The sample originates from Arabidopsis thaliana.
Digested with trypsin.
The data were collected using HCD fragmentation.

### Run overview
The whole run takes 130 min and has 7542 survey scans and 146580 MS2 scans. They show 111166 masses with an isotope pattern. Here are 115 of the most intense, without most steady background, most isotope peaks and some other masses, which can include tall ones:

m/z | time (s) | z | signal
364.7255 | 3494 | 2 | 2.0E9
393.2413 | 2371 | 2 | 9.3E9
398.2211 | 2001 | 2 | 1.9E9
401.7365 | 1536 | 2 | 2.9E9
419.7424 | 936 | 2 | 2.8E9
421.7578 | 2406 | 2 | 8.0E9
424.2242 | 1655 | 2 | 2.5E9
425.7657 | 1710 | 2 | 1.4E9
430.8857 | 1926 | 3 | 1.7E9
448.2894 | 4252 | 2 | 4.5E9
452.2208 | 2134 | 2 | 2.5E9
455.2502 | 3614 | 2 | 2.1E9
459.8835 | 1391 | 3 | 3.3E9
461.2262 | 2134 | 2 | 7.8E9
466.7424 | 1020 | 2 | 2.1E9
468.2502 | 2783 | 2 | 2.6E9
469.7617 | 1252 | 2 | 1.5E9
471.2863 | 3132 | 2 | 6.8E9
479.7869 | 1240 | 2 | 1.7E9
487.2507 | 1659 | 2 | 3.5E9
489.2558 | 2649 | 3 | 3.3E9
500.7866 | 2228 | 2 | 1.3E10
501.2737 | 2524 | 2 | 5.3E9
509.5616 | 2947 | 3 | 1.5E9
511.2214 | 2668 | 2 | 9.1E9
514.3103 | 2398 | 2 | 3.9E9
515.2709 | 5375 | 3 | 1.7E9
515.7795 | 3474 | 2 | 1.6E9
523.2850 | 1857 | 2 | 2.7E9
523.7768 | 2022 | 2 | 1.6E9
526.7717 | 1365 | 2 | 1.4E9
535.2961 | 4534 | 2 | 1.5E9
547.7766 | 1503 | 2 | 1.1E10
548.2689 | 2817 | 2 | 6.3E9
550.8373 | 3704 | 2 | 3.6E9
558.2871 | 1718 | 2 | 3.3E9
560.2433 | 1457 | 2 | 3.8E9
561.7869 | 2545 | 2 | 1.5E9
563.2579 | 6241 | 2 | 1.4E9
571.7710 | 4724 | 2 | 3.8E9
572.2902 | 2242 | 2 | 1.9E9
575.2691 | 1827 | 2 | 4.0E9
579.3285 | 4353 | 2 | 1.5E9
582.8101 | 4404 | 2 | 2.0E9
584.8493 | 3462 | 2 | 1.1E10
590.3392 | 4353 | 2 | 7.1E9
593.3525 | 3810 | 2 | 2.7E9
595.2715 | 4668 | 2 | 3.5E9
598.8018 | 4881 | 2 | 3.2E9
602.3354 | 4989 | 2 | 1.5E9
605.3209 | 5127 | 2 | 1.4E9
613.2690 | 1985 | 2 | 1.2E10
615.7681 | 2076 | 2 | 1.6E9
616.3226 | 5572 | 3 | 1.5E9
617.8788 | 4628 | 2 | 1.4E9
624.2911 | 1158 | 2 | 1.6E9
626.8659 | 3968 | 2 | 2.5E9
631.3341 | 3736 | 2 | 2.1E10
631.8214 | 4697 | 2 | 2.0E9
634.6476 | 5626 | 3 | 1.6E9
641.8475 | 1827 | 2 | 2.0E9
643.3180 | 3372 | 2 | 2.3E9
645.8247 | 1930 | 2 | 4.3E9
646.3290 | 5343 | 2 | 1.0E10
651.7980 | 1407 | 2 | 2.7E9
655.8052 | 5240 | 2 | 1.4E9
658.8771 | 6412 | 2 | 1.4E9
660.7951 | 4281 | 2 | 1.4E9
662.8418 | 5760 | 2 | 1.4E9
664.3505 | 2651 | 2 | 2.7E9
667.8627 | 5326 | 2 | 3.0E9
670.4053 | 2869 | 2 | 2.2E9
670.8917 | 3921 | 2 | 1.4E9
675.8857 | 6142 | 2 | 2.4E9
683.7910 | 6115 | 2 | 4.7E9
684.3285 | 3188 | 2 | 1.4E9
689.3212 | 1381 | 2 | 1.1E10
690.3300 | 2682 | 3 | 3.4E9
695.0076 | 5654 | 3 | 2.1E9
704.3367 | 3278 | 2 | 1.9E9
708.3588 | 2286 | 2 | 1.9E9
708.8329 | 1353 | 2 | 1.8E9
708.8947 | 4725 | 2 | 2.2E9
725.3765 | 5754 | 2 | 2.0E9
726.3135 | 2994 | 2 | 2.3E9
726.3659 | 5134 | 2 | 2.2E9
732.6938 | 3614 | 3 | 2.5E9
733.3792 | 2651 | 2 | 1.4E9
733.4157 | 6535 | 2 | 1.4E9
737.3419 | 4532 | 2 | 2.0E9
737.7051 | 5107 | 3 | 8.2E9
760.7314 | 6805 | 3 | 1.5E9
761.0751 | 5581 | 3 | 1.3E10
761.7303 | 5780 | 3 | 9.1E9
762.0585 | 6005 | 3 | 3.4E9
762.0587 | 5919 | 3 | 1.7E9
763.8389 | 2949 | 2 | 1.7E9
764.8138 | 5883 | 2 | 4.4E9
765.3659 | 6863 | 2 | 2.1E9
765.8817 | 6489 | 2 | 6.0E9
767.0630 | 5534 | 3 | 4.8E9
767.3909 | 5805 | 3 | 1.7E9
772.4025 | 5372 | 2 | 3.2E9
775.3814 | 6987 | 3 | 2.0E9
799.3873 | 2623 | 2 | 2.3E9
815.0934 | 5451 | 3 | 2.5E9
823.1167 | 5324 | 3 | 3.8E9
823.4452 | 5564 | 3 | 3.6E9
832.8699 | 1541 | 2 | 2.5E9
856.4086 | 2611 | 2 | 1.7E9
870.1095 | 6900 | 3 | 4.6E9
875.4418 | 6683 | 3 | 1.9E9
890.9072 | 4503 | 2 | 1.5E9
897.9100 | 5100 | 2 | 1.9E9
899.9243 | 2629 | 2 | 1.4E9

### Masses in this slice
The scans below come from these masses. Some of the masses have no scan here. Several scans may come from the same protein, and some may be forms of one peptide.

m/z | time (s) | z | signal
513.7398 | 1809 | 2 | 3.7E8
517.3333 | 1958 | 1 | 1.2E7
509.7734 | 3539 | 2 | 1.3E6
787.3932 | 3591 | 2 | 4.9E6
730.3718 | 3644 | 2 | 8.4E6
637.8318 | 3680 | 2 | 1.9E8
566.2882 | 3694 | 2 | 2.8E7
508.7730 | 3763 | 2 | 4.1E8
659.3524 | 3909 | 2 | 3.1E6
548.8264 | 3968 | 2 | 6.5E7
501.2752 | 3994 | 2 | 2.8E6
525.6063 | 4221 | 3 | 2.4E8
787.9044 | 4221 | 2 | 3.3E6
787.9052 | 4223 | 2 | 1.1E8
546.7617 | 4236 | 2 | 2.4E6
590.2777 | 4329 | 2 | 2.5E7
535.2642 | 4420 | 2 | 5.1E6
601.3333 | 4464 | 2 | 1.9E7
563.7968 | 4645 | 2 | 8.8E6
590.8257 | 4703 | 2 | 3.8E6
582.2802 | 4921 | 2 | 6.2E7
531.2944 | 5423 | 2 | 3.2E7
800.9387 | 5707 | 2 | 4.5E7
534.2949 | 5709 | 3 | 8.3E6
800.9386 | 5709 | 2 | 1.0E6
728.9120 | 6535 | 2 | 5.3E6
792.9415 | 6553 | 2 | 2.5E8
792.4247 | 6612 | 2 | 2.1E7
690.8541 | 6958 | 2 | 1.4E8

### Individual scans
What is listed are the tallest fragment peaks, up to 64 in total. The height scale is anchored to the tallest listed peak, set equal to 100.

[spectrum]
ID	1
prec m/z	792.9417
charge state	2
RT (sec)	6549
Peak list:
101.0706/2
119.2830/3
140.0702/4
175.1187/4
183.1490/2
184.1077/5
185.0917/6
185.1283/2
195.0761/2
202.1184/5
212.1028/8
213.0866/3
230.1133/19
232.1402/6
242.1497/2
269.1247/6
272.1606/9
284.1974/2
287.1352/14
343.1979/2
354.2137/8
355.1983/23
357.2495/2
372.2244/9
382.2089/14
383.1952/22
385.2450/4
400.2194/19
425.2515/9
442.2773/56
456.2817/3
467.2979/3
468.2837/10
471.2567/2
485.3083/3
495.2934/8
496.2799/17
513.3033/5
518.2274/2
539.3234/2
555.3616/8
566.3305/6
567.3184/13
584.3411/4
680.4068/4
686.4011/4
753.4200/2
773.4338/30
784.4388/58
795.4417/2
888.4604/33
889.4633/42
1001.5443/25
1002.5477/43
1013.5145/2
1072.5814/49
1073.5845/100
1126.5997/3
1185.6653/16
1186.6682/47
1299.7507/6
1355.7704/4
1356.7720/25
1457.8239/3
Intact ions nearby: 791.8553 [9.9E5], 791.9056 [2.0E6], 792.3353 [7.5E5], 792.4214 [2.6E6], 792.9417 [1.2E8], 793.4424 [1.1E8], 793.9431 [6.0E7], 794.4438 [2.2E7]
Labelled peaks:
101.07,a1
175.12,y1
185.13,int. IA
202.12,a2
212.10,b2-H2O
213.09,b2-NH3
230.11,b2
232.14,y2
269.12,b3-H2O
272.16,int. TGL
284.20,int. GLI
287.14,b3
372.22,a4
382.21,b4-H2O
383.20,b4-NH3
385.25,int. TGLI
400.22,b4
425.25,y4-NH3
442.28,y4
485.31,a5
495.29,b5-H2O
496.28,b5-NH3
513.30,b5
555.36,y5
566.33,b6-H2O
567.32,b6-NH3
584.34,b6
686.40,y6
773.43,y7
888.46,y8
1001.54,y9
1072.58,y10
1185.67,y11
1355.77,y13
Best match: QTGLIAIDSMIPIGR, probability 99%

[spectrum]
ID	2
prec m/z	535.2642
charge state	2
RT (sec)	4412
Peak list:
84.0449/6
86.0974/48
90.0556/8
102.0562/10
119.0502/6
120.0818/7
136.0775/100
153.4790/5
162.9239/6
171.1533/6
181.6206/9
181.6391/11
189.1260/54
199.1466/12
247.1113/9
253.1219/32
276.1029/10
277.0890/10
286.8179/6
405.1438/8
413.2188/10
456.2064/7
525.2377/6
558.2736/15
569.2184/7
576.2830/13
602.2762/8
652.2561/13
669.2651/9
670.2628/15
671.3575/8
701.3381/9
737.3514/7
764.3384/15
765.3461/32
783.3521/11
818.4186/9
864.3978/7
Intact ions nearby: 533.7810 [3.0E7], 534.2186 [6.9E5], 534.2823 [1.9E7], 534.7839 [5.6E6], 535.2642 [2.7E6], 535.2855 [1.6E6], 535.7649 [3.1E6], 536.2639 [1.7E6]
Labelled peaks:
84.04,E-H2O immonium
86.10,L/I immonium
90.06,y1
102.06,E immonium
136.08,Y immonium
189.13,y2
199.15,int. VV
276.10,b3
277.09,int. M(+15.99)E
405.14,b4
669.27,b6
764.34,b7-H2O
Best match: GAM(+15.99)EYTIVVA, probability 99%

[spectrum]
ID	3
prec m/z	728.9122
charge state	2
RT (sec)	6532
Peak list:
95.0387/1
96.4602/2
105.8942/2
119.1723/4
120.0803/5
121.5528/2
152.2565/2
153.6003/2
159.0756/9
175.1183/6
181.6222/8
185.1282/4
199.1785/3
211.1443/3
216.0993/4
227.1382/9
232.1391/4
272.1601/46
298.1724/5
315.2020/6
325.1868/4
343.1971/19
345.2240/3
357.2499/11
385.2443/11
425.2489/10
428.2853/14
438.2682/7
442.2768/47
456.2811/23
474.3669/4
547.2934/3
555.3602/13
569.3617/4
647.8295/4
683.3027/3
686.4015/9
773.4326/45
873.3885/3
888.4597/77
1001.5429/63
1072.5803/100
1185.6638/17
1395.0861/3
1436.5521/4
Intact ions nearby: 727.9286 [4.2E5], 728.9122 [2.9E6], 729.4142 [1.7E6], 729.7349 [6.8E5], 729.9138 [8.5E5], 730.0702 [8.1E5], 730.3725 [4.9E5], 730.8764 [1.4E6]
Compared with scan 1, the neutral mass is about 128.06 Da lighter. Recurring here: that scan's y4, y5, y6, y7, y8, y9, y10 and y11. Shifted by that mass: that scan's b3 to 159.08 (b2 here), b4 to 272.16 (b3 here), b5 to 385.24 (b4 here), b6 to 456.28 (b5 here).
Labelled peaks:
159.08,b2
175.12,y1
185.13,int. IA
211.14,int. IP
232.14,y2
272.16,b3
345.22,y3
357.25,a4
385.24,b4
425.25,y4-NH3
428.29,a5
438.27,b5-H2O
442.28,y4
456.28,b5
555.36,y5
569.36,b6
686.40,y6
773.43,y7
888.46,y8
1001.54,y9
1072.58,y10
1185.66,y11
Best match: TGLIAIDSMIPIGR, probability 99%

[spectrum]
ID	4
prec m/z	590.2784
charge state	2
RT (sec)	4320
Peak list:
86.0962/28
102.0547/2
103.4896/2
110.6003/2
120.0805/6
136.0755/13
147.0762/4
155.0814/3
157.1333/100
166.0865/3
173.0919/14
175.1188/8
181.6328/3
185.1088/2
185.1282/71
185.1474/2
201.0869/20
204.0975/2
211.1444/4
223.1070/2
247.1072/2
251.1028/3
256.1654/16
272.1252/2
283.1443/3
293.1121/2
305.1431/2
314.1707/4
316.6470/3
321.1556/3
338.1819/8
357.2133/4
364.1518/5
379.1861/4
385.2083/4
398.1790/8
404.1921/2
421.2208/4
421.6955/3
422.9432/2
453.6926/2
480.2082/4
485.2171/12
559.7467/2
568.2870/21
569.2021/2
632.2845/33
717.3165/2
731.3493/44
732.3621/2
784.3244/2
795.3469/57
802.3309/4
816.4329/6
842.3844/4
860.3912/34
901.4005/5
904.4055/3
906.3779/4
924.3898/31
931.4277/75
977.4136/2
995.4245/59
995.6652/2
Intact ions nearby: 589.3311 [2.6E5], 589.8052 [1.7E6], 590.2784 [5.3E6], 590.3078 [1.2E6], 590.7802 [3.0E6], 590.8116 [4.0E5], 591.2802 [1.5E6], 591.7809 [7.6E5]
Labelled peaks:
86.10,L/I immonium
102.05,E immonium
120.08,F immonium
136.08,Y immonium
157.13,a2
173.09,int. AE-CO
175.12,y1
185.13,b2
201.09,int. AE
256.17,b3
293.11,int. EY
314.17,int. LAE
316.65,y4^2+
321.16,y2-NH3
338.18,y2
357.21,a4
364.15,int. AEY
385.21,b4
398.18,y5^2+
421.22,y3-CH4SO
453.69,y6-H2O^2+
485.22,y3
568.29,y4-CH4SO
632.28,y4
731.35,y5-CH4SO
795.35,y5
860.39,y6-CH4SO
906.38,y6-H2O
924.39,y6
931.43,y7-CH4SO
977.41,y7-H2O
995.42,y7
Best match: ALAEYFM(+15.99)YR, probability 99%

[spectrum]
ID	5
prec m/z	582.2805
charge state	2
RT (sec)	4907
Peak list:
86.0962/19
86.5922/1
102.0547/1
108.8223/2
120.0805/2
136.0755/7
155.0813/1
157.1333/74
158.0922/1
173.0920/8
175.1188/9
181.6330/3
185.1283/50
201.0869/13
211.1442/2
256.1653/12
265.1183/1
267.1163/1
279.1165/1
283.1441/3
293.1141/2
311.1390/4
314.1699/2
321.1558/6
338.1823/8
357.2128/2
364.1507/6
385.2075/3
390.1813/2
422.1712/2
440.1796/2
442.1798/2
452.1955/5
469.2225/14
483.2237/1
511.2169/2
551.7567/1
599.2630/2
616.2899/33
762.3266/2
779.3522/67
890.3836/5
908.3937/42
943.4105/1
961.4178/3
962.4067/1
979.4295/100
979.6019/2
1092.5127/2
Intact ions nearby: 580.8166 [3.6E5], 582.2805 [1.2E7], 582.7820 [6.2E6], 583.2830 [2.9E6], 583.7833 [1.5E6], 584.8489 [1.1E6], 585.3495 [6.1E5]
Against scan 4, the neutral mass is about 16.00 Da lighter. The peaks in common include scan 4's b2, b3, b4, y1 and y2. Moved by the same mass, divided by the ion's charge: that scan's y3 to 469.22, y4 to 616.29, y5 to 779.35, y5^2+ to 390.18, y6 to 908.39.
Labelled peaks:
86.10,L/I immonium
102.05,E immonium
120.08,F immonium
136.08,Y immonium
157.13,a2
158.09,y1-NH3
173.09,int. AE-CO
175.12,y1
185.13,b2
201.09,int. AE
256.17,b3
265.12,int. EY-CO
279.12,int. FM
283.14,int. YF-CO
293.11,int. EY
311.14,int. YF
314.17,int. LAE
321.16,y2-NH3
338.18,y2
357.21,a4
364.15,int. AEY
385.21,b4
390.18,y5^2+
422.17,int. EYF-H2O
440.18,int. EYF
442.18,int. YFM
452.20,y3-NH3
469.22,y3
511.22,int. AEYF
599.26,y4-NH3
616.29,y4
762.33,y5-NH3
779.35,y5
890.38,y6-H2O
908.39,y6
961.42,y7-H2O
962.41,y7-NH3
979.43,y7
1092.51,y8
Best match: ALAEYFMYR, probability 99%

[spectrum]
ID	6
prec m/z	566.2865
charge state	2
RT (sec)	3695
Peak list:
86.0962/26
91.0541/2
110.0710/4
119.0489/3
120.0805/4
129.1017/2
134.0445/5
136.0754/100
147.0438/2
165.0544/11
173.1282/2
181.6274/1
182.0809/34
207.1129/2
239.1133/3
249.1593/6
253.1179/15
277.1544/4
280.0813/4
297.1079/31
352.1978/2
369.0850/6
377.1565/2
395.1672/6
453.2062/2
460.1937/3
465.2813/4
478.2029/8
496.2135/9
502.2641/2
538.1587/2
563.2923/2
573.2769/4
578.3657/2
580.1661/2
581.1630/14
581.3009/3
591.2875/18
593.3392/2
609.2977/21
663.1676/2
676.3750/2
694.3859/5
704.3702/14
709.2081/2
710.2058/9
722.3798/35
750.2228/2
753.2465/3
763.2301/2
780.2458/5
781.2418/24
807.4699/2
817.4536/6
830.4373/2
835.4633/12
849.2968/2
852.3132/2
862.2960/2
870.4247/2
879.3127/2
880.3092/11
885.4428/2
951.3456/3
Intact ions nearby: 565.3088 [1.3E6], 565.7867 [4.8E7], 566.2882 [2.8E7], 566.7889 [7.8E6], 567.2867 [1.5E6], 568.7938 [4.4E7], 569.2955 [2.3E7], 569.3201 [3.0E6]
Labelled peaks:
86.10,L/I immonium
110.07,H immonium
134.04,y1
136.08,Y immonium
239.11,int. HT
249.16,int. IY-CO
277.15,int. IY
297.11,y2
352.20,int. HTL
377.16,b3-H2O
395.17,b3
465.28,int. HTLI
478.20,b4-H2O
496.21,b4
581.30,a5
591.29,b5-H2O
609.30,b5
694.39,a6
704.37,b6-H2O
722.38,b6
807.47,a7
817.45,b7-H2O
835.46,b7
Best match: EQHTLIIYD, probability 99%

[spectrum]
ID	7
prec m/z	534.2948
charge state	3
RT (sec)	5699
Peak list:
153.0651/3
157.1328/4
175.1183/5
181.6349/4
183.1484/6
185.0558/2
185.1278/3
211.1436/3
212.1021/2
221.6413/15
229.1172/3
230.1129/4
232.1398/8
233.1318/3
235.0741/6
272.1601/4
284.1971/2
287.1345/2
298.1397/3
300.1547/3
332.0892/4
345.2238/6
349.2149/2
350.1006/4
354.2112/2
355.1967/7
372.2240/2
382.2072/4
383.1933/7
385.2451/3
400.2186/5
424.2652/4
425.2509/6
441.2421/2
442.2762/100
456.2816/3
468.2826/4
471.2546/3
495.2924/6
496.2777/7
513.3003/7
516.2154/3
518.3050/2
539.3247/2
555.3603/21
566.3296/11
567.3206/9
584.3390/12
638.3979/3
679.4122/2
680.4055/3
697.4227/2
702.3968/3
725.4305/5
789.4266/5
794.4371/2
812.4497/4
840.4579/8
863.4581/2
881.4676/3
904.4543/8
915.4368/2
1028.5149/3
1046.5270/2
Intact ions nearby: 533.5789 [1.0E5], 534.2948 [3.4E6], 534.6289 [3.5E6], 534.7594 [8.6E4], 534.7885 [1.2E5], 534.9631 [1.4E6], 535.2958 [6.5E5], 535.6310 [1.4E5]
Against scan 1, this peptide measures about 15.99 Da heavier. Recurring here: that scan's b3, b4, b5, b6, y1, y2, y4 and y5. Moved by the same mass: that scan's y6 to 702.40, y7 to 789.43, y8 to 904.45.
Labelled peaks:
157.13,int. IA-CO
175.12,y1
183.15,int. IP-CO
185.13,int. IA
211.14,int. IP
212.10,b2-H2O
221.64,y4^2+
229.12,int. ID
230.11,b2
232.14,y2
235.07,int. SM(+15.99)
272.16,int. TGL
284.20,int. GLI
287.13,b3
300.15,int. AID
332.09,int. DSM(+15.99)-H2O
345.22,y3
350.10,int. DSM(+15.99)
372.22,a4
382.21,b4-H2O
383.19,b4-NH3
385.25,int. TGLI
400.22,b4
424.27,y4-H2O
425.25,y4-NH3
442.28,y4
495.29,b5-H2O
496.28,b5-NH3
513.30,b5
555.36,y5
566.33,b6-H2O
584.34,b6
638.40,y6-CH4SO
679.41,b7-H2O
697.42,b7
702.40,y6
725.43,y7-CH4SO
789.43,y7
794.44,b8-H2O
812.45,b8
840.46,y8-CH4SO
881.47,b9-H2O
904.45,y8
1028.51,b10-H2O
Best match: QTGLIAIDSM(+15.99)IPIGR, probability 99%

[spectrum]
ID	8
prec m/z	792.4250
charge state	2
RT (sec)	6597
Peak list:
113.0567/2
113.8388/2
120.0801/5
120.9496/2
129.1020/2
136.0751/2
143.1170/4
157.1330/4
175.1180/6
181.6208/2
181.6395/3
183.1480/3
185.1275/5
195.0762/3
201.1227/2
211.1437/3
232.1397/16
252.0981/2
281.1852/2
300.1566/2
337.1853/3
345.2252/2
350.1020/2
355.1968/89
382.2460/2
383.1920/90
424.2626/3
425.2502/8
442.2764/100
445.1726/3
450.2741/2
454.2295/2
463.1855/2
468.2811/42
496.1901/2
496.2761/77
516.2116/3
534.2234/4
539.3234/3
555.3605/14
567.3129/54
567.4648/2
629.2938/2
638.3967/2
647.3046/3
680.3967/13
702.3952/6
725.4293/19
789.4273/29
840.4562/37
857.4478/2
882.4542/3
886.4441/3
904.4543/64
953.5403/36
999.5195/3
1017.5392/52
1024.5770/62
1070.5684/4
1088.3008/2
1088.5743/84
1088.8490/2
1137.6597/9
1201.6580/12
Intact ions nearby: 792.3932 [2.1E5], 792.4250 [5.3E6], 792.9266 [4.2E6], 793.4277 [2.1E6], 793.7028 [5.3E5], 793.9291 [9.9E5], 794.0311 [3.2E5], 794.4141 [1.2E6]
Against scan 7, this peptide measures about 17.03 Da lighter. The peaks in common include that scan's y1, y2, y3, y4, y5, y6, y7 and y8. Shifted by that mass: that scan's b4 to 383.19, b5 to 496.28, b6 to 567.31, b7 to 680.40.
Labelled peaks:
157.13,int. IA-CO
175.12,y1
183.15,int. IP-CO
185.13,int. IA
195.08,b2-H2O
211.14,int. IP
232.14,y2
252.10,b3-H2O
300.16,int. AID
345.23,y3
350.10,int. DSM(+15.99)
355.20,a4
383.19,b4
424.26,y4-H2O
425.25,y4-NH3
442.28,y4
463.19,int. IDSM(+15.99)
468.28,a5
496.28,b5
555.36,y5
567.31,b6
638.40,y6-CH4SO
680.40,b7
702.40,y6
725.43,y7-CH4SO
789.43,y7
840.46,y8-CH4SO
882.45,b9
886.44,y8-H2O
904.45,y8
953.54,y9-CH4SO
999.52,y9-H2O
1017.54,y9
1024.58,y10-CH4SO
1070.57,y10-H2O
1088.57,y10
1137.66,y11-CH4SO
1201.66,y11
Best match: (-17.03)-QTGLIAIDSM(+15.99)IPIGR, probability 99%

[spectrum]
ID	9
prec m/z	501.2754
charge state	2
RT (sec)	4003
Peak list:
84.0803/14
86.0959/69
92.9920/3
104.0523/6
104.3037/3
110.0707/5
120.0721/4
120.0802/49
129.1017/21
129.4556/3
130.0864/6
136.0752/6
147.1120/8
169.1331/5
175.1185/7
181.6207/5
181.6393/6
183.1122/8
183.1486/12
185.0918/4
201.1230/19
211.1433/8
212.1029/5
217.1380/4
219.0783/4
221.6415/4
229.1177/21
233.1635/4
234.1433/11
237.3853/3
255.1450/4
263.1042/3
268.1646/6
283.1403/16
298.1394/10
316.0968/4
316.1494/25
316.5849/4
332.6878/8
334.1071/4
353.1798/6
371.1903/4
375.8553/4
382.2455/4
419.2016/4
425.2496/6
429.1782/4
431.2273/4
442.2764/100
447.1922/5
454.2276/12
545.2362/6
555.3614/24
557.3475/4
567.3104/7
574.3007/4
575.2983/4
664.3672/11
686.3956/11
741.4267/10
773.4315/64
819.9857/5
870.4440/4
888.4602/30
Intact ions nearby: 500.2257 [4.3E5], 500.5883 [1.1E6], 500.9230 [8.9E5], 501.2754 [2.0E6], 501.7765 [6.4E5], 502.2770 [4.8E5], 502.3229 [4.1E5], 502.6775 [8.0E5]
Against scan 3, this peptide measures about 455.27 Da lighter. The peaks in common include scan 3's y1, y4, y5, y6, y7 and y8.
Labelled peaks:
86.10,L/I immonium
104.05,M immonium
175.12,y1
183.15,int. IP-CO
201.12,a2
211.14,int. IP
219.08,int. SM
221.64,y4^2+
229.12,b2
268.16,int. PIG
298.14,b3-H2O
316.10,int. DSM-H2O
316.15,b3
334.11,int. DSM
425.25,y4-NH3
429.18,b4-H2O
442.28,y4
447.19,b4
555.36,y5
686.40,y6
773.43,y7
870.44,y8-H2O
888.46,y8
Best match: IDSMIPIGR, probability 99%

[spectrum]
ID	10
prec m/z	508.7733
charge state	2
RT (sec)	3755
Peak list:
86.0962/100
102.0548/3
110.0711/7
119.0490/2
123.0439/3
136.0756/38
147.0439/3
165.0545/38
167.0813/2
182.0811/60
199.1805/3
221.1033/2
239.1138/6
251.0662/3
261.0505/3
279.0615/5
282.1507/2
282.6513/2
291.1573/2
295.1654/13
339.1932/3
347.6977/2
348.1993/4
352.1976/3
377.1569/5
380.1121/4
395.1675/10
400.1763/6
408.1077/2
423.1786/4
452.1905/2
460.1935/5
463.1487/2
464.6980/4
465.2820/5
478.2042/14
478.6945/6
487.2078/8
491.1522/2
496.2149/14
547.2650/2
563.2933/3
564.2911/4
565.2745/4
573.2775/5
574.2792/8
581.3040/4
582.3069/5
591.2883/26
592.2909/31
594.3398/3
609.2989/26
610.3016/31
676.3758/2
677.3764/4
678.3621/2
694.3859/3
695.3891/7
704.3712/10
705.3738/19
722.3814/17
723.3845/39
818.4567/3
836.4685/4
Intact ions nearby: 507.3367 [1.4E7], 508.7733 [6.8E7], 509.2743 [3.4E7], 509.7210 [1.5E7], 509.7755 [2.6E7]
Against scan 6, this peptide measures about 115.03 Da lighter. Shared peaks include that scan's b3, b4, b5 and b6. Shifted by that mass: scan 6's y2 to 182.08 (y1 here).
Labelled peaks:
86.10,L/I immonium
102.05,a1
110.07,H immonium
136.08,Y immonium
182.08,y1
221.10,int. HT-H2O
239.11,int. HT
295.17,y2
352.20,int. HTL
377.16,b3-H2O
395.17,b3
465.28,int. HTLI
478.20,b4-H2O
496.21,b4
581.30,a5
591.29,b5-H2O
609.30,b5
694.39,a6
704.37,b6-H2O
722.38,b6
Best match: EQHTLIIY, probability 98%

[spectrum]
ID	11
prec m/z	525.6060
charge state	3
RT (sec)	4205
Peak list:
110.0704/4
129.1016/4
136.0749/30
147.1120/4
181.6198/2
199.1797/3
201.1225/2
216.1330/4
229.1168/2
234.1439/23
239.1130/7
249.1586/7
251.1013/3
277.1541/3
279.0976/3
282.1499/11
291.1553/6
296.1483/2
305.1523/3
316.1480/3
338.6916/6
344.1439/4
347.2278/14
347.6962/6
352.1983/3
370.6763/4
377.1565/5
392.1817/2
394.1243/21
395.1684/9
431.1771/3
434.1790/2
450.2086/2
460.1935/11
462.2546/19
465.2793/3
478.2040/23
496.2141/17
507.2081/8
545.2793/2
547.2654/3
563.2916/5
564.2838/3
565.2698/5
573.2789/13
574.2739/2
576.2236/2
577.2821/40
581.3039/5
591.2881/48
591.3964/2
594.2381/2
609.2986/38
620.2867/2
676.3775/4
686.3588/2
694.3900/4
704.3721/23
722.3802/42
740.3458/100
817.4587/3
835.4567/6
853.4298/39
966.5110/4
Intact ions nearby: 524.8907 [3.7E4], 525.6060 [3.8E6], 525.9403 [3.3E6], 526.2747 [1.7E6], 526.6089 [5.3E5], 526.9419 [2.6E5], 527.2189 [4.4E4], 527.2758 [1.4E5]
Compared with scan 6, this peptide measures about 443.24 Da heavier. Recurring here: scan 6's b3, b4, b5, b6 and b7. Shifted by that mass: scan 6's y1 to 577.28 (y5 here), y2 to 740.35 (y6 here).
Labelled peaks:
110.07,H immonium
129.10,y1-H2O
136.07,Y immonium
147.11,y1
201.12,int. LS
216.13,y2-H2O
229.12,int. DL
234.14,y2
239.11,int. HT
249.16,int. IY-CO
251.10,int. YD-CO
277.15,int. IY
279.10,int. YD
296.15,b5-H2O^2+
305.15,b5^2+
316.15,int. DLS
344.14,int. DDL
347.23,y3
352.20,int. HTL
370.68,y6^2+
377.16,b3-H2O
392.18,int. IYD
394.12,int. YDD
395.17,b3
431.18,int. DDLS
462.25,y4
465.28,int. HTLI
478.20,b4-H2O
496.21,b4
507.21,int. IYDD
577.28,y5
581.30,a5
591.29,b5-H2O
609.30,b5
694.39,a6
704.37,b6-H2O
722.38,b6
740.35,y6
817.46,b7-H2O
835.46,b7
853.43,y7
966.51,y8
Best match: EQHTLIIYDDLSK, probability 99%

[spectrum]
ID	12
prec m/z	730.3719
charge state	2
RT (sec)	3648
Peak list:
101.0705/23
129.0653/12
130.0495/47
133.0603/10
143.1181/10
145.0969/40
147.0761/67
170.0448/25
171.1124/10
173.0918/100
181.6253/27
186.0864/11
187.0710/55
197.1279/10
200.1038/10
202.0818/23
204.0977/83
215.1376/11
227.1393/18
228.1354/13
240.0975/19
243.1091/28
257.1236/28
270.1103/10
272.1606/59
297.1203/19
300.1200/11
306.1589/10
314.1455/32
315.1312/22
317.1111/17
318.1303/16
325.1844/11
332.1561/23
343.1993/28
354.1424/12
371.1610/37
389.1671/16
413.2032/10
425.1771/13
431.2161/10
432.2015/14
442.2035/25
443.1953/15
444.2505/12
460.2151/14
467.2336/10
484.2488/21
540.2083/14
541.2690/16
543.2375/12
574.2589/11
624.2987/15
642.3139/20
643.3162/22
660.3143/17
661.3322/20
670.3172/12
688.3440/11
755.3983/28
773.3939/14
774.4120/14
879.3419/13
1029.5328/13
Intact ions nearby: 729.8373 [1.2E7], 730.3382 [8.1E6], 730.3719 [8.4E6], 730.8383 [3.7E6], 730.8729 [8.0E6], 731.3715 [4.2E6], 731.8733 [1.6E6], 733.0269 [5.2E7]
Labelled peaks:
101.07,Q immonium
129.07,y1-H2O
130.05,y1-NH3
143.12,int. AV-CO
145.10,a2
147.08,y1
171.11,int. AV
173.09,b2
186.09,y2-H2O
187.07,y2-NH3
197.13,int. TI-H2O
204.10,y2
215.14,int. TI
228.14,int. LN
243.11,int. NQ
257.12,int. QQ
272.16,b3
300.12,int. TDT-H2O
314.15,y3-H2O
315.13,y3-NH3
318.13,int. TDT
325.18,b4-H2O
332.16,y3
343.20,b4
389.17,int. ATDT
431.22,int. TDTI
442.20,y4-H2O
444.25,b5
460.22,y4
484.25,int. LNQQ
574.26,y5
642.31,b7-H2O
660.31,b7
670.32,y6-NH3
755.40,b8-H2O
Best match: TAVATDTILNQQGQ, probability 99%

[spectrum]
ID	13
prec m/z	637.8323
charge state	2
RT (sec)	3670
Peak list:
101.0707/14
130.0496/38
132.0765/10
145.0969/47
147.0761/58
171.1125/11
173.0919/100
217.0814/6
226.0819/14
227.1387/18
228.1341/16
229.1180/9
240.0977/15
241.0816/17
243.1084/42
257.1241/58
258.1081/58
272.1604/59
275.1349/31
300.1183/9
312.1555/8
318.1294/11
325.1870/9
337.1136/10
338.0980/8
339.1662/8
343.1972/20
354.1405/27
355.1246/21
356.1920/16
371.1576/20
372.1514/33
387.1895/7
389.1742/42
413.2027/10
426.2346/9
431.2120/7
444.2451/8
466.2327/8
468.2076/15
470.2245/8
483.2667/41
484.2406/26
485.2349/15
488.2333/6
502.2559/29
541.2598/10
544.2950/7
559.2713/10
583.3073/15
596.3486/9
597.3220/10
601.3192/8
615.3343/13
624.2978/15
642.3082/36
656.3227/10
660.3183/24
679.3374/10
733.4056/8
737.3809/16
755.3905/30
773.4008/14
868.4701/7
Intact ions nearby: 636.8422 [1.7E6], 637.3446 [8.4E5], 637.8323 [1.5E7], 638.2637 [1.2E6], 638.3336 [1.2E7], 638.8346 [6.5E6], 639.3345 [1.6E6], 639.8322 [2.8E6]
Compared with scan 12, this peptide measures about 185.08 Da lighter. The peaks in common include scan 12's b2, b3, b4, b5, b7 and y1. Moved by the same mass: that scan's y4 to 275.13 (y2 here), y5 to 389.17 (y3 here).
Labelled peaks:
101.07,Q immonium
130.05,y1-NH3
145.10,a2
147.08,y1
171.11,int. AV
173.09,b2
217.08,int. TD
228.13,int. LN
243.11,int. NQ
257.12,y2-H2O
258.11,y2-NH3
272.16,b3
275.13,y2
300.12,int. TDT-H2O
318.13,int. TDT
325.19,b4-H2O
343.20,b4
356.19,int. LNQ
372.15,y3-NH3
387.19,int. VATD
389.17,y3
426.23,b5-H2O
431.21,int. TDTI
444.25,b5
485.23,y4-NH3
502.26,y4
541.26,b6-H2O
559.27,b6
642.31,b7-H2O
660.32,b7
755.39,b8-H2O
773.40,b8
868.47,b9-H2O
Best match: TAVATDTILNQQ, probability 99%

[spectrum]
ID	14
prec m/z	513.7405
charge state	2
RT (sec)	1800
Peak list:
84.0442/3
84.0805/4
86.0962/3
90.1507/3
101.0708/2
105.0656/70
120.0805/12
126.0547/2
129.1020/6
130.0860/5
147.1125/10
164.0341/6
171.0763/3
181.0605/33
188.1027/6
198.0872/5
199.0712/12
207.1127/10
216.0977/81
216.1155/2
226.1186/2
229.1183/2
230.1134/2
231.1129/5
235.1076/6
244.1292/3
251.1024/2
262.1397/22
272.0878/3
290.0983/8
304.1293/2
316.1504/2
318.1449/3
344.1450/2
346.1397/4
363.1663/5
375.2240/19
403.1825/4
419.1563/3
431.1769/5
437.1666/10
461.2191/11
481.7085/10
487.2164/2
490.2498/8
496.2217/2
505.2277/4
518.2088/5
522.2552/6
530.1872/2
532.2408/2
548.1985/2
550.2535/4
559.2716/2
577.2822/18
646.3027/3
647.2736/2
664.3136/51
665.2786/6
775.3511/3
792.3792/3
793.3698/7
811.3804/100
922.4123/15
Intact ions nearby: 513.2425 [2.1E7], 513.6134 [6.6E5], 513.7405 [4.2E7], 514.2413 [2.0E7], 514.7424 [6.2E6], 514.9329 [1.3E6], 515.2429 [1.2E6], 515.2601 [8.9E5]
Labelled peaks:
84.04,Q-NH3 immonium
84.08,K-NH3 immonium
86.10,L/I immonium
101.07,Q immonium
120.08,F immonium
129.10,y1-H2O
130.09,y1-NH3
147.11,y1
188.10,a2
198.09,b2-H2O
199.07,b2-NH3
207.11,int. FS-CO
216.10,b2
229.12,int. DL
235.11,int. FS
244.13,y2-H2O
262.14,y2
272.09,int. SSD-H2O
290.10,int. SSD
316.15,int. SDL
344.15,int. DLD
346.14,b3-NH3
363.17,b3
375.22,y3
403.18,int. SSDL
431.18,int. SDLD
437.17,int. FSSD
461.22,y8-H2O^2+
490.25,y4
505.23,precursor-NH3^2+
559.27,y5-H2O
577.28,y5
646.30,y6-H2O
664.31,y6
793.37,y7-H2O
811.38,y7
922.41,y8-NH3
Best match: SQFSSDLDK, probability 99%

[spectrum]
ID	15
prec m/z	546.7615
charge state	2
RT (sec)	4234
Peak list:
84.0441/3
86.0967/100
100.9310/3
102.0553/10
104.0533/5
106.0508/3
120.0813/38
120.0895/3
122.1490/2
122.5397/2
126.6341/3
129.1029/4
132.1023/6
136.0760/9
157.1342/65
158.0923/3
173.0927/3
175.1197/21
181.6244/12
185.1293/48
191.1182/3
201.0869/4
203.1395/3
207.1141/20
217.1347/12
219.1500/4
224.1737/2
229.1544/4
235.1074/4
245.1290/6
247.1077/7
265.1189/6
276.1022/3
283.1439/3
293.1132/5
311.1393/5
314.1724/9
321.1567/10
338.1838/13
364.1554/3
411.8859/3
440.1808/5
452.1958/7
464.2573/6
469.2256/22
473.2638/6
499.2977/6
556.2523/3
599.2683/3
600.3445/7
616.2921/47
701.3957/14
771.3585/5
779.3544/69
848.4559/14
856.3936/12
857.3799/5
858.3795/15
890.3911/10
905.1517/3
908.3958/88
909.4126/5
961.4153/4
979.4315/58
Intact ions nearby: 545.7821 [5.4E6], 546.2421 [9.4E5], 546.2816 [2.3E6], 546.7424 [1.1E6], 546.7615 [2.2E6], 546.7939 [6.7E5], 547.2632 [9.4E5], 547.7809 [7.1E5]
Relative to scan 5, this peptide measures about 71.04 Da lighter. Shared peaks include scan 5's y1, y2, y3, y4, y5, y6 and y7. Moved by the same mass: that scan's b3 to 185.13 (b2 here), b4 to 314.17 (b3 here).
Labelled peaks:
84.04,E-H2O immonium
86.10,L/I immonium
102.06,E immonium
104.05,M immonium
120.08,F immonium
136.08,Y immonium
157.13,a2
158.09,y1-NH3
173.09,int. AE-CO
175.12,y1
185.13,b2
201.09,int. AE
265.12,int. EY-CO
283.14,int. YF-CO
293.11,int. EY
311.14,int. YF
314.17,b3
321.16,y2-NH3
338.18,y2
440.18,int. EYF
452.20,y3-NH3
469.23,y3
599.27,y4-NH3
616.29,y4
779.35,y5
890.39,y6-H2O
908.40,y6
979.43,y7
Best match: LAEYFMYR, probability 99%

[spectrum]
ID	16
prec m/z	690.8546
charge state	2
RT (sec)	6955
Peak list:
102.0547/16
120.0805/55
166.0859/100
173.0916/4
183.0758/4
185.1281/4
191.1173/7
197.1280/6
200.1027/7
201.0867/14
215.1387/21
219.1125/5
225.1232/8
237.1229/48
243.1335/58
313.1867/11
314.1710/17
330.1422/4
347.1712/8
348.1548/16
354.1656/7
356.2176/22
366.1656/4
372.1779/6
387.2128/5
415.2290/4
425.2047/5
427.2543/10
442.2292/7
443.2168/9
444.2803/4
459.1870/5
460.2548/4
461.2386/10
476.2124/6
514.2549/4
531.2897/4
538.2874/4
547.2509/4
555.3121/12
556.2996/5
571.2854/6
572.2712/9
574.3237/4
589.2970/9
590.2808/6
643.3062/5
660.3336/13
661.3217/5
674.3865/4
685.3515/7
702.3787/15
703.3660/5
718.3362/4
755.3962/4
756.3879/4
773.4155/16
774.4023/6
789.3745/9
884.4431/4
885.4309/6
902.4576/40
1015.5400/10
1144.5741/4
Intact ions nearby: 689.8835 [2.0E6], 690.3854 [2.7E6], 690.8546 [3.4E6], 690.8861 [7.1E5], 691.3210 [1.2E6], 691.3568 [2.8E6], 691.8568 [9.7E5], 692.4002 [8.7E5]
Labelled peaks:
102.05,E immonium
120.08,F immonium
166.09,y1
173.09,int. AE-CO
183.08,int. AE-H2O
185.13,int. LA
200.10,int. AQ
201.09,int. AE
215.14,a2
219.11,y2-H2O
225.12,b2-H2O
237.12,y2
243.13,b2
313.19,int. LAQ
314.17,int. ELA
347.17,int. AQF
348.15,y3-H2O
354.17,int. ELE-H2O
356.22,b3
366.17,y3
372.18,int. ELE
427.25,b4
442.23,int. ELAQ
460.25,int. LAQF
461.24,y4-H2O
476.21,int. QFAE
538.29,b5-NH3
555.31,b5
590.28,y5-H2O
661.32,y6-H2O
674.39,a6
685.35,b6-NH3
702.38,b6
756.39,b7-NH3
773.42,b7
884.44,b8-H2O
885.43,b8-NH3
902.46,b8
1015.54,b9
Best match: LELAQFAELEAF, probability 99%

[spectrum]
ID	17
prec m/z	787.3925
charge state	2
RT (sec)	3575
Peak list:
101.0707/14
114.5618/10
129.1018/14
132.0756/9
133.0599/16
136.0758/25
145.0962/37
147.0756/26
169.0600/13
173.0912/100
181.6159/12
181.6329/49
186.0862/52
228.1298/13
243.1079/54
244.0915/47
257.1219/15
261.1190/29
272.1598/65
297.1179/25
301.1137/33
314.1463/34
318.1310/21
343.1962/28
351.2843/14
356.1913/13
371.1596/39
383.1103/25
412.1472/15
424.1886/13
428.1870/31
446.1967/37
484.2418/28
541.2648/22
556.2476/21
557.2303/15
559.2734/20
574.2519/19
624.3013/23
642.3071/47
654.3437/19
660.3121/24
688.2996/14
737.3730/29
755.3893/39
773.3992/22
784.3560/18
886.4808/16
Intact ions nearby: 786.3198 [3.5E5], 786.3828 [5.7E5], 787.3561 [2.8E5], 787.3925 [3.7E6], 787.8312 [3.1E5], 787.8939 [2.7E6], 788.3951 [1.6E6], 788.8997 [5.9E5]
Relative to scan 12, this peptide measures about 114.04 Da heavier. Recurring here: scan 12's b2, b3, b4 and b7. Moved by the same mass: scan 12's y1 to 261.12 (y2 here), y3 to 446.20 (y4 here), y4 to 574.25 (y5 here), y5 to 688.30 (y6 here).
Labelled peaks:
101.07,Q immonium
133.06,y1
145.10,a2
173.09,b2
186.09,int. QG
243.11,y2-H2O
244.09,y2-NH3
257.12,int. QQ
261.12,y2
272.16,b3
301.11,y3-NH3
314.15,int. QQG
343.20,b4
356.19,int. LNQ
428.19,y4-H2O
446.20,y4
541.26,b6-H2O
557.23,y5-NH3
559.27,b6
574.25,y5
642.31,b7-H2O
660.31,b7
688.30,y6
755.39,b8-H2O
773.40,b8
784.36,y7-NH3
886.48,b9
Best match: TAVATDTILNQQGQN, probability 99%

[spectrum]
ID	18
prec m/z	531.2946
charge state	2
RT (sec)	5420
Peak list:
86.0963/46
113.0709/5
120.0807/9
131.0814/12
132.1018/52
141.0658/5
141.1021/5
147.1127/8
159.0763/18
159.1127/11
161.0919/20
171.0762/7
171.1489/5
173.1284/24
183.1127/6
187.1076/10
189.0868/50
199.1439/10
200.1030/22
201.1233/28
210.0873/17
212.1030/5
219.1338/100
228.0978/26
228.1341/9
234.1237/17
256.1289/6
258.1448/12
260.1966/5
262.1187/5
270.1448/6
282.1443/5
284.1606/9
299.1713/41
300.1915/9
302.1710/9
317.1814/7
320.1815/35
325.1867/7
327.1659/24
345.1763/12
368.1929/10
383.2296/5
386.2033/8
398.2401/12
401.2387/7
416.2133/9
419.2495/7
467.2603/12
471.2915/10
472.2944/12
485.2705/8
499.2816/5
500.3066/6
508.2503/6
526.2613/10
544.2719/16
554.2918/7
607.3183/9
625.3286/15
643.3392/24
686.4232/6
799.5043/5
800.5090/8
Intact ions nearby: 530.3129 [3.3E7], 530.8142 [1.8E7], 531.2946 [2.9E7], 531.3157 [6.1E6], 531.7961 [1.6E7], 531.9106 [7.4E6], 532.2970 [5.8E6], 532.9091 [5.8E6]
Labelled peaks:
86.10,L/I immonium
131.08,a2
132.10,y1
141.07,b2-H2O
159.08,b2
159.11,int. SV-CO
161.09,int. TS-CO
171.08,int. TS-H2O
171.15,int. VV-CO
187.11,int. SV
189.09,int. TS
199.14,int. VV
200.10,int. AQ
201.12,y2-H2O
219.13,y2
228.10,b3-H2O
228.13,int. QV
258.14,int. SVA
299.17,int. VAQ
300.19,int. VVT
302.17,y3-H2O
317.18,a4
320.18,y3
327.17,b4-H2O
345.18,b4
386.20,int. SVAQ
398.24,int. VAQV
401.24,y4-H2O
416.21,b5
419.25,y4
500.31,y5-H2O
526.26,b6-H2O
544.27,b6
625.33,b7-H2O
643.34,b7
Best match: ASSVAQVVTSL, probability 99%

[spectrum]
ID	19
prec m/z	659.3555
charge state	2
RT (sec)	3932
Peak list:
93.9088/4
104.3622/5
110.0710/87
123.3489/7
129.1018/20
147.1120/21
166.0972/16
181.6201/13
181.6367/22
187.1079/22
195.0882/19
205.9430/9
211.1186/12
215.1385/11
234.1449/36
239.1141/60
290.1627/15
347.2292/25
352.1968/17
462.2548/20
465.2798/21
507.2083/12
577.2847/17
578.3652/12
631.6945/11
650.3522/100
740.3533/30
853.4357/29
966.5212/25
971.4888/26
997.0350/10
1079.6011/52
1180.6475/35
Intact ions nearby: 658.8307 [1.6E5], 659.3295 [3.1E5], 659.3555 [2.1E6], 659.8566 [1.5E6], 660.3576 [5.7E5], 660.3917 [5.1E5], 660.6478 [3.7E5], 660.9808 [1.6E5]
Relative to scan 11, this peptide measures about 257.10 Da lighter. The peaks in common include that scan's y1, y2, y3, y4, y5, y6, y7 and y8. Moved by the same mass: that scan's b4 to 239.11 (b2 here), b5 to 352.20 (b3 here), b6 to 465.28 (b4 here), b7 to 578.37 (b5 here).
Labelled peaks:
110.07,H immonium
129.10,y1-H2O
147.11,y1
211.12,a2
215.14,int. TL
234.14,y2
239.11,b2
347.23,y3
352.20,b3
462.25,y4
465.28,b4
507.21,int. IYDD
577.28,y5
578.37,b5
650.35,precursor-H2O^2+
740.35,y6
853.44,y7
966.52,y8
971.49,b8
1079.60,y9
1180.65,y10
Best match: HTLIIYDDLSK, probability 99%

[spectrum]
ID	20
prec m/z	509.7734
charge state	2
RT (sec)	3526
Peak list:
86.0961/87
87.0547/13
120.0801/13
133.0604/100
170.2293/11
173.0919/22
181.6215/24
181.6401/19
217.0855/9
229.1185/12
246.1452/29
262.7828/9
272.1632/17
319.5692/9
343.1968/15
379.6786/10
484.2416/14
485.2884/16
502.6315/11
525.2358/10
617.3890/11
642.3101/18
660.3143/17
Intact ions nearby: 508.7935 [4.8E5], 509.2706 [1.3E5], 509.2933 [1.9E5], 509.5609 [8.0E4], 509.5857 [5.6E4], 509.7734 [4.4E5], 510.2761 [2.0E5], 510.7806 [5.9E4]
Against scan 13, this peptide measures about 256.12 Da lighter. The peaks in common include that scan's b2, b3, b4 and b7. Moved by the same mass: scan 13's y3 to 133.06 (y1 here), y4 to 246.15 (y2 here).
Labelled peaks:
86.10,L/I immonium
87.05,N immonium
133.06,y1
173.09,b2
229.12,y2-NH3
246.15,y2
272.16,b3
343.20,b4
642.31,b7-H2O
660.31,b7
Best match: TAVATDTILN, probability 99%

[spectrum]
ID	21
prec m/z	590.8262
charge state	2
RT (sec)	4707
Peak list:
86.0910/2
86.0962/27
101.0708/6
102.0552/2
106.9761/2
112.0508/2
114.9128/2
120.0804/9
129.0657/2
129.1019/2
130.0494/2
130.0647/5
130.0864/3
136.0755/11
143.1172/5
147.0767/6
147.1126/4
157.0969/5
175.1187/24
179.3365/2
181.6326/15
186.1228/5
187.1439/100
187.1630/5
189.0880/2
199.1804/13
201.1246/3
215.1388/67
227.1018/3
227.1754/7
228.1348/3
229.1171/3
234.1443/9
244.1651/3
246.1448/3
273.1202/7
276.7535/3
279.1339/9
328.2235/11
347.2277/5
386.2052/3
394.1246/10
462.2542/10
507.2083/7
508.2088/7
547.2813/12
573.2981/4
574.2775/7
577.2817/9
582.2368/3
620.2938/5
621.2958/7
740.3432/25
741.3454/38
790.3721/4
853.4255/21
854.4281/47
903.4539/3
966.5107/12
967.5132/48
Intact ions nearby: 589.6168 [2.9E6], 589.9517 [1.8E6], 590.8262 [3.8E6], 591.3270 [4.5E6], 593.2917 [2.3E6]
Compared with scan 19, this peptide measures about 137.06 Da lighter. The peaks in common include that scan's y1, y2, y3, y4, y5, y6, y7 and y8. Shifted by that mass: scan 19's b3 to 215.14 (b2 here), b4 to 328.22 (b3 here).
Labelled peaks:
86.10,L/I immonium
129.10,y1-H2O
130.09,y1-NH3
136.08,Y immonium
147.11,y1
187.14,a2
199.18,int. LI-CO
201.12,int. LS
215.14,b2
227.18,int. LI
229.12,int. DL
234.14,y2
328.22,b3
347.23,y3
394.12,int. YDD
462.25,y4
507.21,int. IYDD
577.28,y5
740.34,y6
853.43,y7
966.51,y8
Best match: TLIIYDDLSK, probability 99%

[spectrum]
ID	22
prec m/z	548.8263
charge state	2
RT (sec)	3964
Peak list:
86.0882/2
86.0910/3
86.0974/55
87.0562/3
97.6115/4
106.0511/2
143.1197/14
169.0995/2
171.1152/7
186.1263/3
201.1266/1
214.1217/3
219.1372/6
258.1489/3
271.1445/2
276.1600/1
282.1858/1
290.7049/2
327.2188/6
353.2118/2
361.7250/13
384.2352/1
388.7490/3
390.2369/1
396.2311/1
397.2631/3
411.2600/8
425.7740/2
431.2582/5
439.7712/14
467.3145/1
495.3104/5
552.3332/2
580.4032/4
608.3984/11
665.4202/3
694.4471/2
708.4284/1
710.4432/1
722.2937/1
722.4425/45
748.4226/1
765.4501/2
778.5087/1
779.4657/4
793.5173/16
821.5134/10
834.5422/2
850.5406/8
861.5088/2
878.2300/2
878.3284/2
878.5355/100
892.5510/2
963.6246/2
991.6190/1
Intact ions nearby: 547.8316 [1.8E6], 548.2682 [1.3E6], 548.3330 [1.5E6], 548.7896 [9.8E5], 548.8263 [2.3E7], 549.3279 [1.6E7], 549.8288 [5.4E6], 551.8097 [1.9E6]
Labelled peaks:
86.10,L/I immonium
87.06,N immonium
106.05,y1
143.12,a2
169.10,int. PA
171.12,b2
186.13,int. NV-CO
201.13,y2-H2O
214.12,int. NV
219.14,y2
258.15,y3-H2O
271.14,int. NVG
276.16,y3
282.19,int. PAI
327.22,b3
353.21,b7-NH3^2+
361.73,b7^2+
396.23,int. PAIN
411.26,b8^2+
431.26,b9-NH3^2+
439.77,b9^2+
467.31,a5
495.31,b5
580.40,a6
608.40,b6
694.45,a7
722.44,b7
793.52,a8
821.51,b8
850.54,a9
861.51,b9-NH3
878.54,b9
963.62,a10
991.62,b10
Best match: GIRPAINVGLS, probability 50% / GIRPAINVGIS, probability 50%

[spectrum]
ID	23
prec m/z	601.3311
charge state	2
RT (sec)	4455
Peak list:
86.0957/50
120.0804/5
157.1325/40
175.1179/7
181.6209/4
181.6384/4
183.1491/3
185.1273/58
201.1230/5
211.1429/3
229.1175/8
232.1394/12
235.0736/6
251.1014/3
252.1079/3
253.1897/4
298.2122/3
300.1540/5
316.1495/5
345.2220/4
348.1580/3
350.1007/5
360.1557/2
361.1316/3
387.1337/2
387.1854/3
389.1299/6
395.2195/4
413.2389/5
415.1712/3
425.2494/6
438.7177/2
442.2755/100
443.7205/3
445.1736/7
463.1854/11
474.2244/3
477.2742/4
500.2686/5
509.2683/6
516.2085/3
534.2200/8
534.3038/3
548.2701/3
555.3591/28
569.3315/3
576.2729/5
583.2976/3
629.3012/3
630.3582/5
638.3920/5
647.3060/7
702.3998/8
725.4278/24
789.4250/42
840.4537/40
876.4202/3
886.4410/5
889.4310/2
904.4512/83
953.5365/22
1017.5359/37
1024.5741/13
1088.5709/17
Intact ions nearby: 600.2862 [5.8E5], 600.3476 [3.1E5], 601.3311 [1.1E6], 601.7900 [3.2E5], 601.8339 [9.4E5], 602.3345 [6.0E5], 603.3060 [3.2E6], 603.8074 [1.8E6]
Relative to scan 7, this peptide measures about 399.21 Da lighter. Recurring here: that scan's y1, y2, y3, y4, y5, y6, y7 and y8. Shifted by that mass: scan 7's b6 to 185.13 (b2 here), b7 to 298.21 (b3 here), b8 to 413.24 (b4 here).
Labelled peaks:
86.10,L/I immonium
157.13,a2
175.12,y1
183.15,int. IP-CO
185.13,b2
201.12,int. ID-CO
211.14,int. IP
229.12,int. ID
232.14,y2
235.07,int. SM(+15.99)
298.21,b3
300.15,int. AID
316.15,int. IDS
345.22,y3
348.16,int. SM(+15.99)I
350.10,int. DSM(+15.99)
387.19,int. AIDS
395.22,y7^2+
413.24,b4
425.25,y4-NH3
442.28,y4
443.72,y8-H2O^2+
463.19,int. IDSM(+15.99)
477.27,y9-CH4SO^2+
500.27,b5
509.27,y9^2+
555.36,y5
569.33,precursor-CH4SO^2+
638.39,y6-CH4SO
647.31,b6
702.40,y6
725.43,y7-CH4SO
789.43,y7
840.45,y8-CH4SO
886.44,y8-H2O
904.45,y8
953.54,y9-CH4SO
1017.54,y9
1024.57,y10-CH4SO
1088.57,y10
Best match: IAIDSM(+15.99)IPIGR, probability 99%

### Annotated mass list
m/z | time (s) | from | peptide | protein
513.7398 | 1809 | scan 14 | SQFSSDLDK | atpA
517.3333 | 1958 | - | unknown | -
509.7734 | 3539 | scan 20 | TAVATDTILN | atpA
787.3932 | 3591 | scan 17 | TAVATDTILNQQGQN | atpA
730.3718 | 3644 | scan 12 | TAVATDTILNQQGQ | atpA
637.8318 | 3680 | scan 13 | TAVATDTILNQQ | atpA
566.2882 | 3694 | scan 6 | EQHTLIIYD | atpA
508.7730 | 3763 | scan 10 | EQHTLIIY | atpA
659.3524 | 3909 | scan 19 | HTLIIYDDLSK | atpA
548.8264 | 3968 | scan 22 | GIRPAINVGLS (I or L uncertain) | atpA
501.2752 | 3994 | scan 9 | IDSMIPIGR | atpA
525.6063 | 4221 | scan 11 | EQHTLIIYDDLSK | atpA
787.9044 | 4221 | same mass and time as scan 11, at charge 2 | EQHTLIIYDDLSK | atpA
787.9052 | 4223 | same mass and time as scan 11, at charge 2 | EQHTLIIYDDLSK | atpA
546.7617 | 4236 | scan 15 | LAEYFMYR | atpA
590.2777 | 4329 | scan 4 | ALAEYFM(+15.99)YR | atpA
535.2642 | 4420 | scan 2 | GAM(+15.99)EYTIVVA | atpA
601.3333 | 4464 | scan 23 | IAIDSM(+15.99)IPIGR | atpA
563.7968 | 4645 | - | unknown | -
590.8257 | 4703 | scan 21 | TLIIYDDLSK | atpA
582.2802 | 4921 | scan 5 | ALAEYFMYR | atpA
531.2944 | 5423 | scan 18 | ASSVAQVVTSL | atpA
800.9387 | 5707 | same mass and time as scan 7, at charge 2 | QTGLIAIDSM(+15.99)IPIGR | atpA
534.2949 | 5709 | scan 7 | QTGLIAIDSM(+15.99)IPIGR | atpA
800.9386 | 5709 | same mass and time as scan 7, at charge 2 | QTGLIAIDSM(+15.99)IPIGR | atpA
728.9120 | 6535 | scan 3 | TGLIAIDSMIPIGR | atpA
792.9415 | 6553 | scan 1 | QTGLIAIDSMIPIGR | atpA
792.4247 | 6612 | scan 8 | (-17.03)-QTGLIAIDSM(+15.99)IPIGR | atpA
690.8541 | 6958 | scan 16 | LELAQFAELEAF | atpA

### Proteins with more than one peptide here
- Scans 1, 2, 3, 4, 5, 6, 7, 8, 9, 10, 11, 12, 13, 14, 15, 16, 17, 18, 19, 20, 21, 22 and 23: 20 peptides of ATP synthase subunit alpha, chloroplastic (atpA, P56757). These scans cover residues 148-162, 177-191, 203-213, 217-226, 245-266, 353-363 and 385-405 of its 507 residues.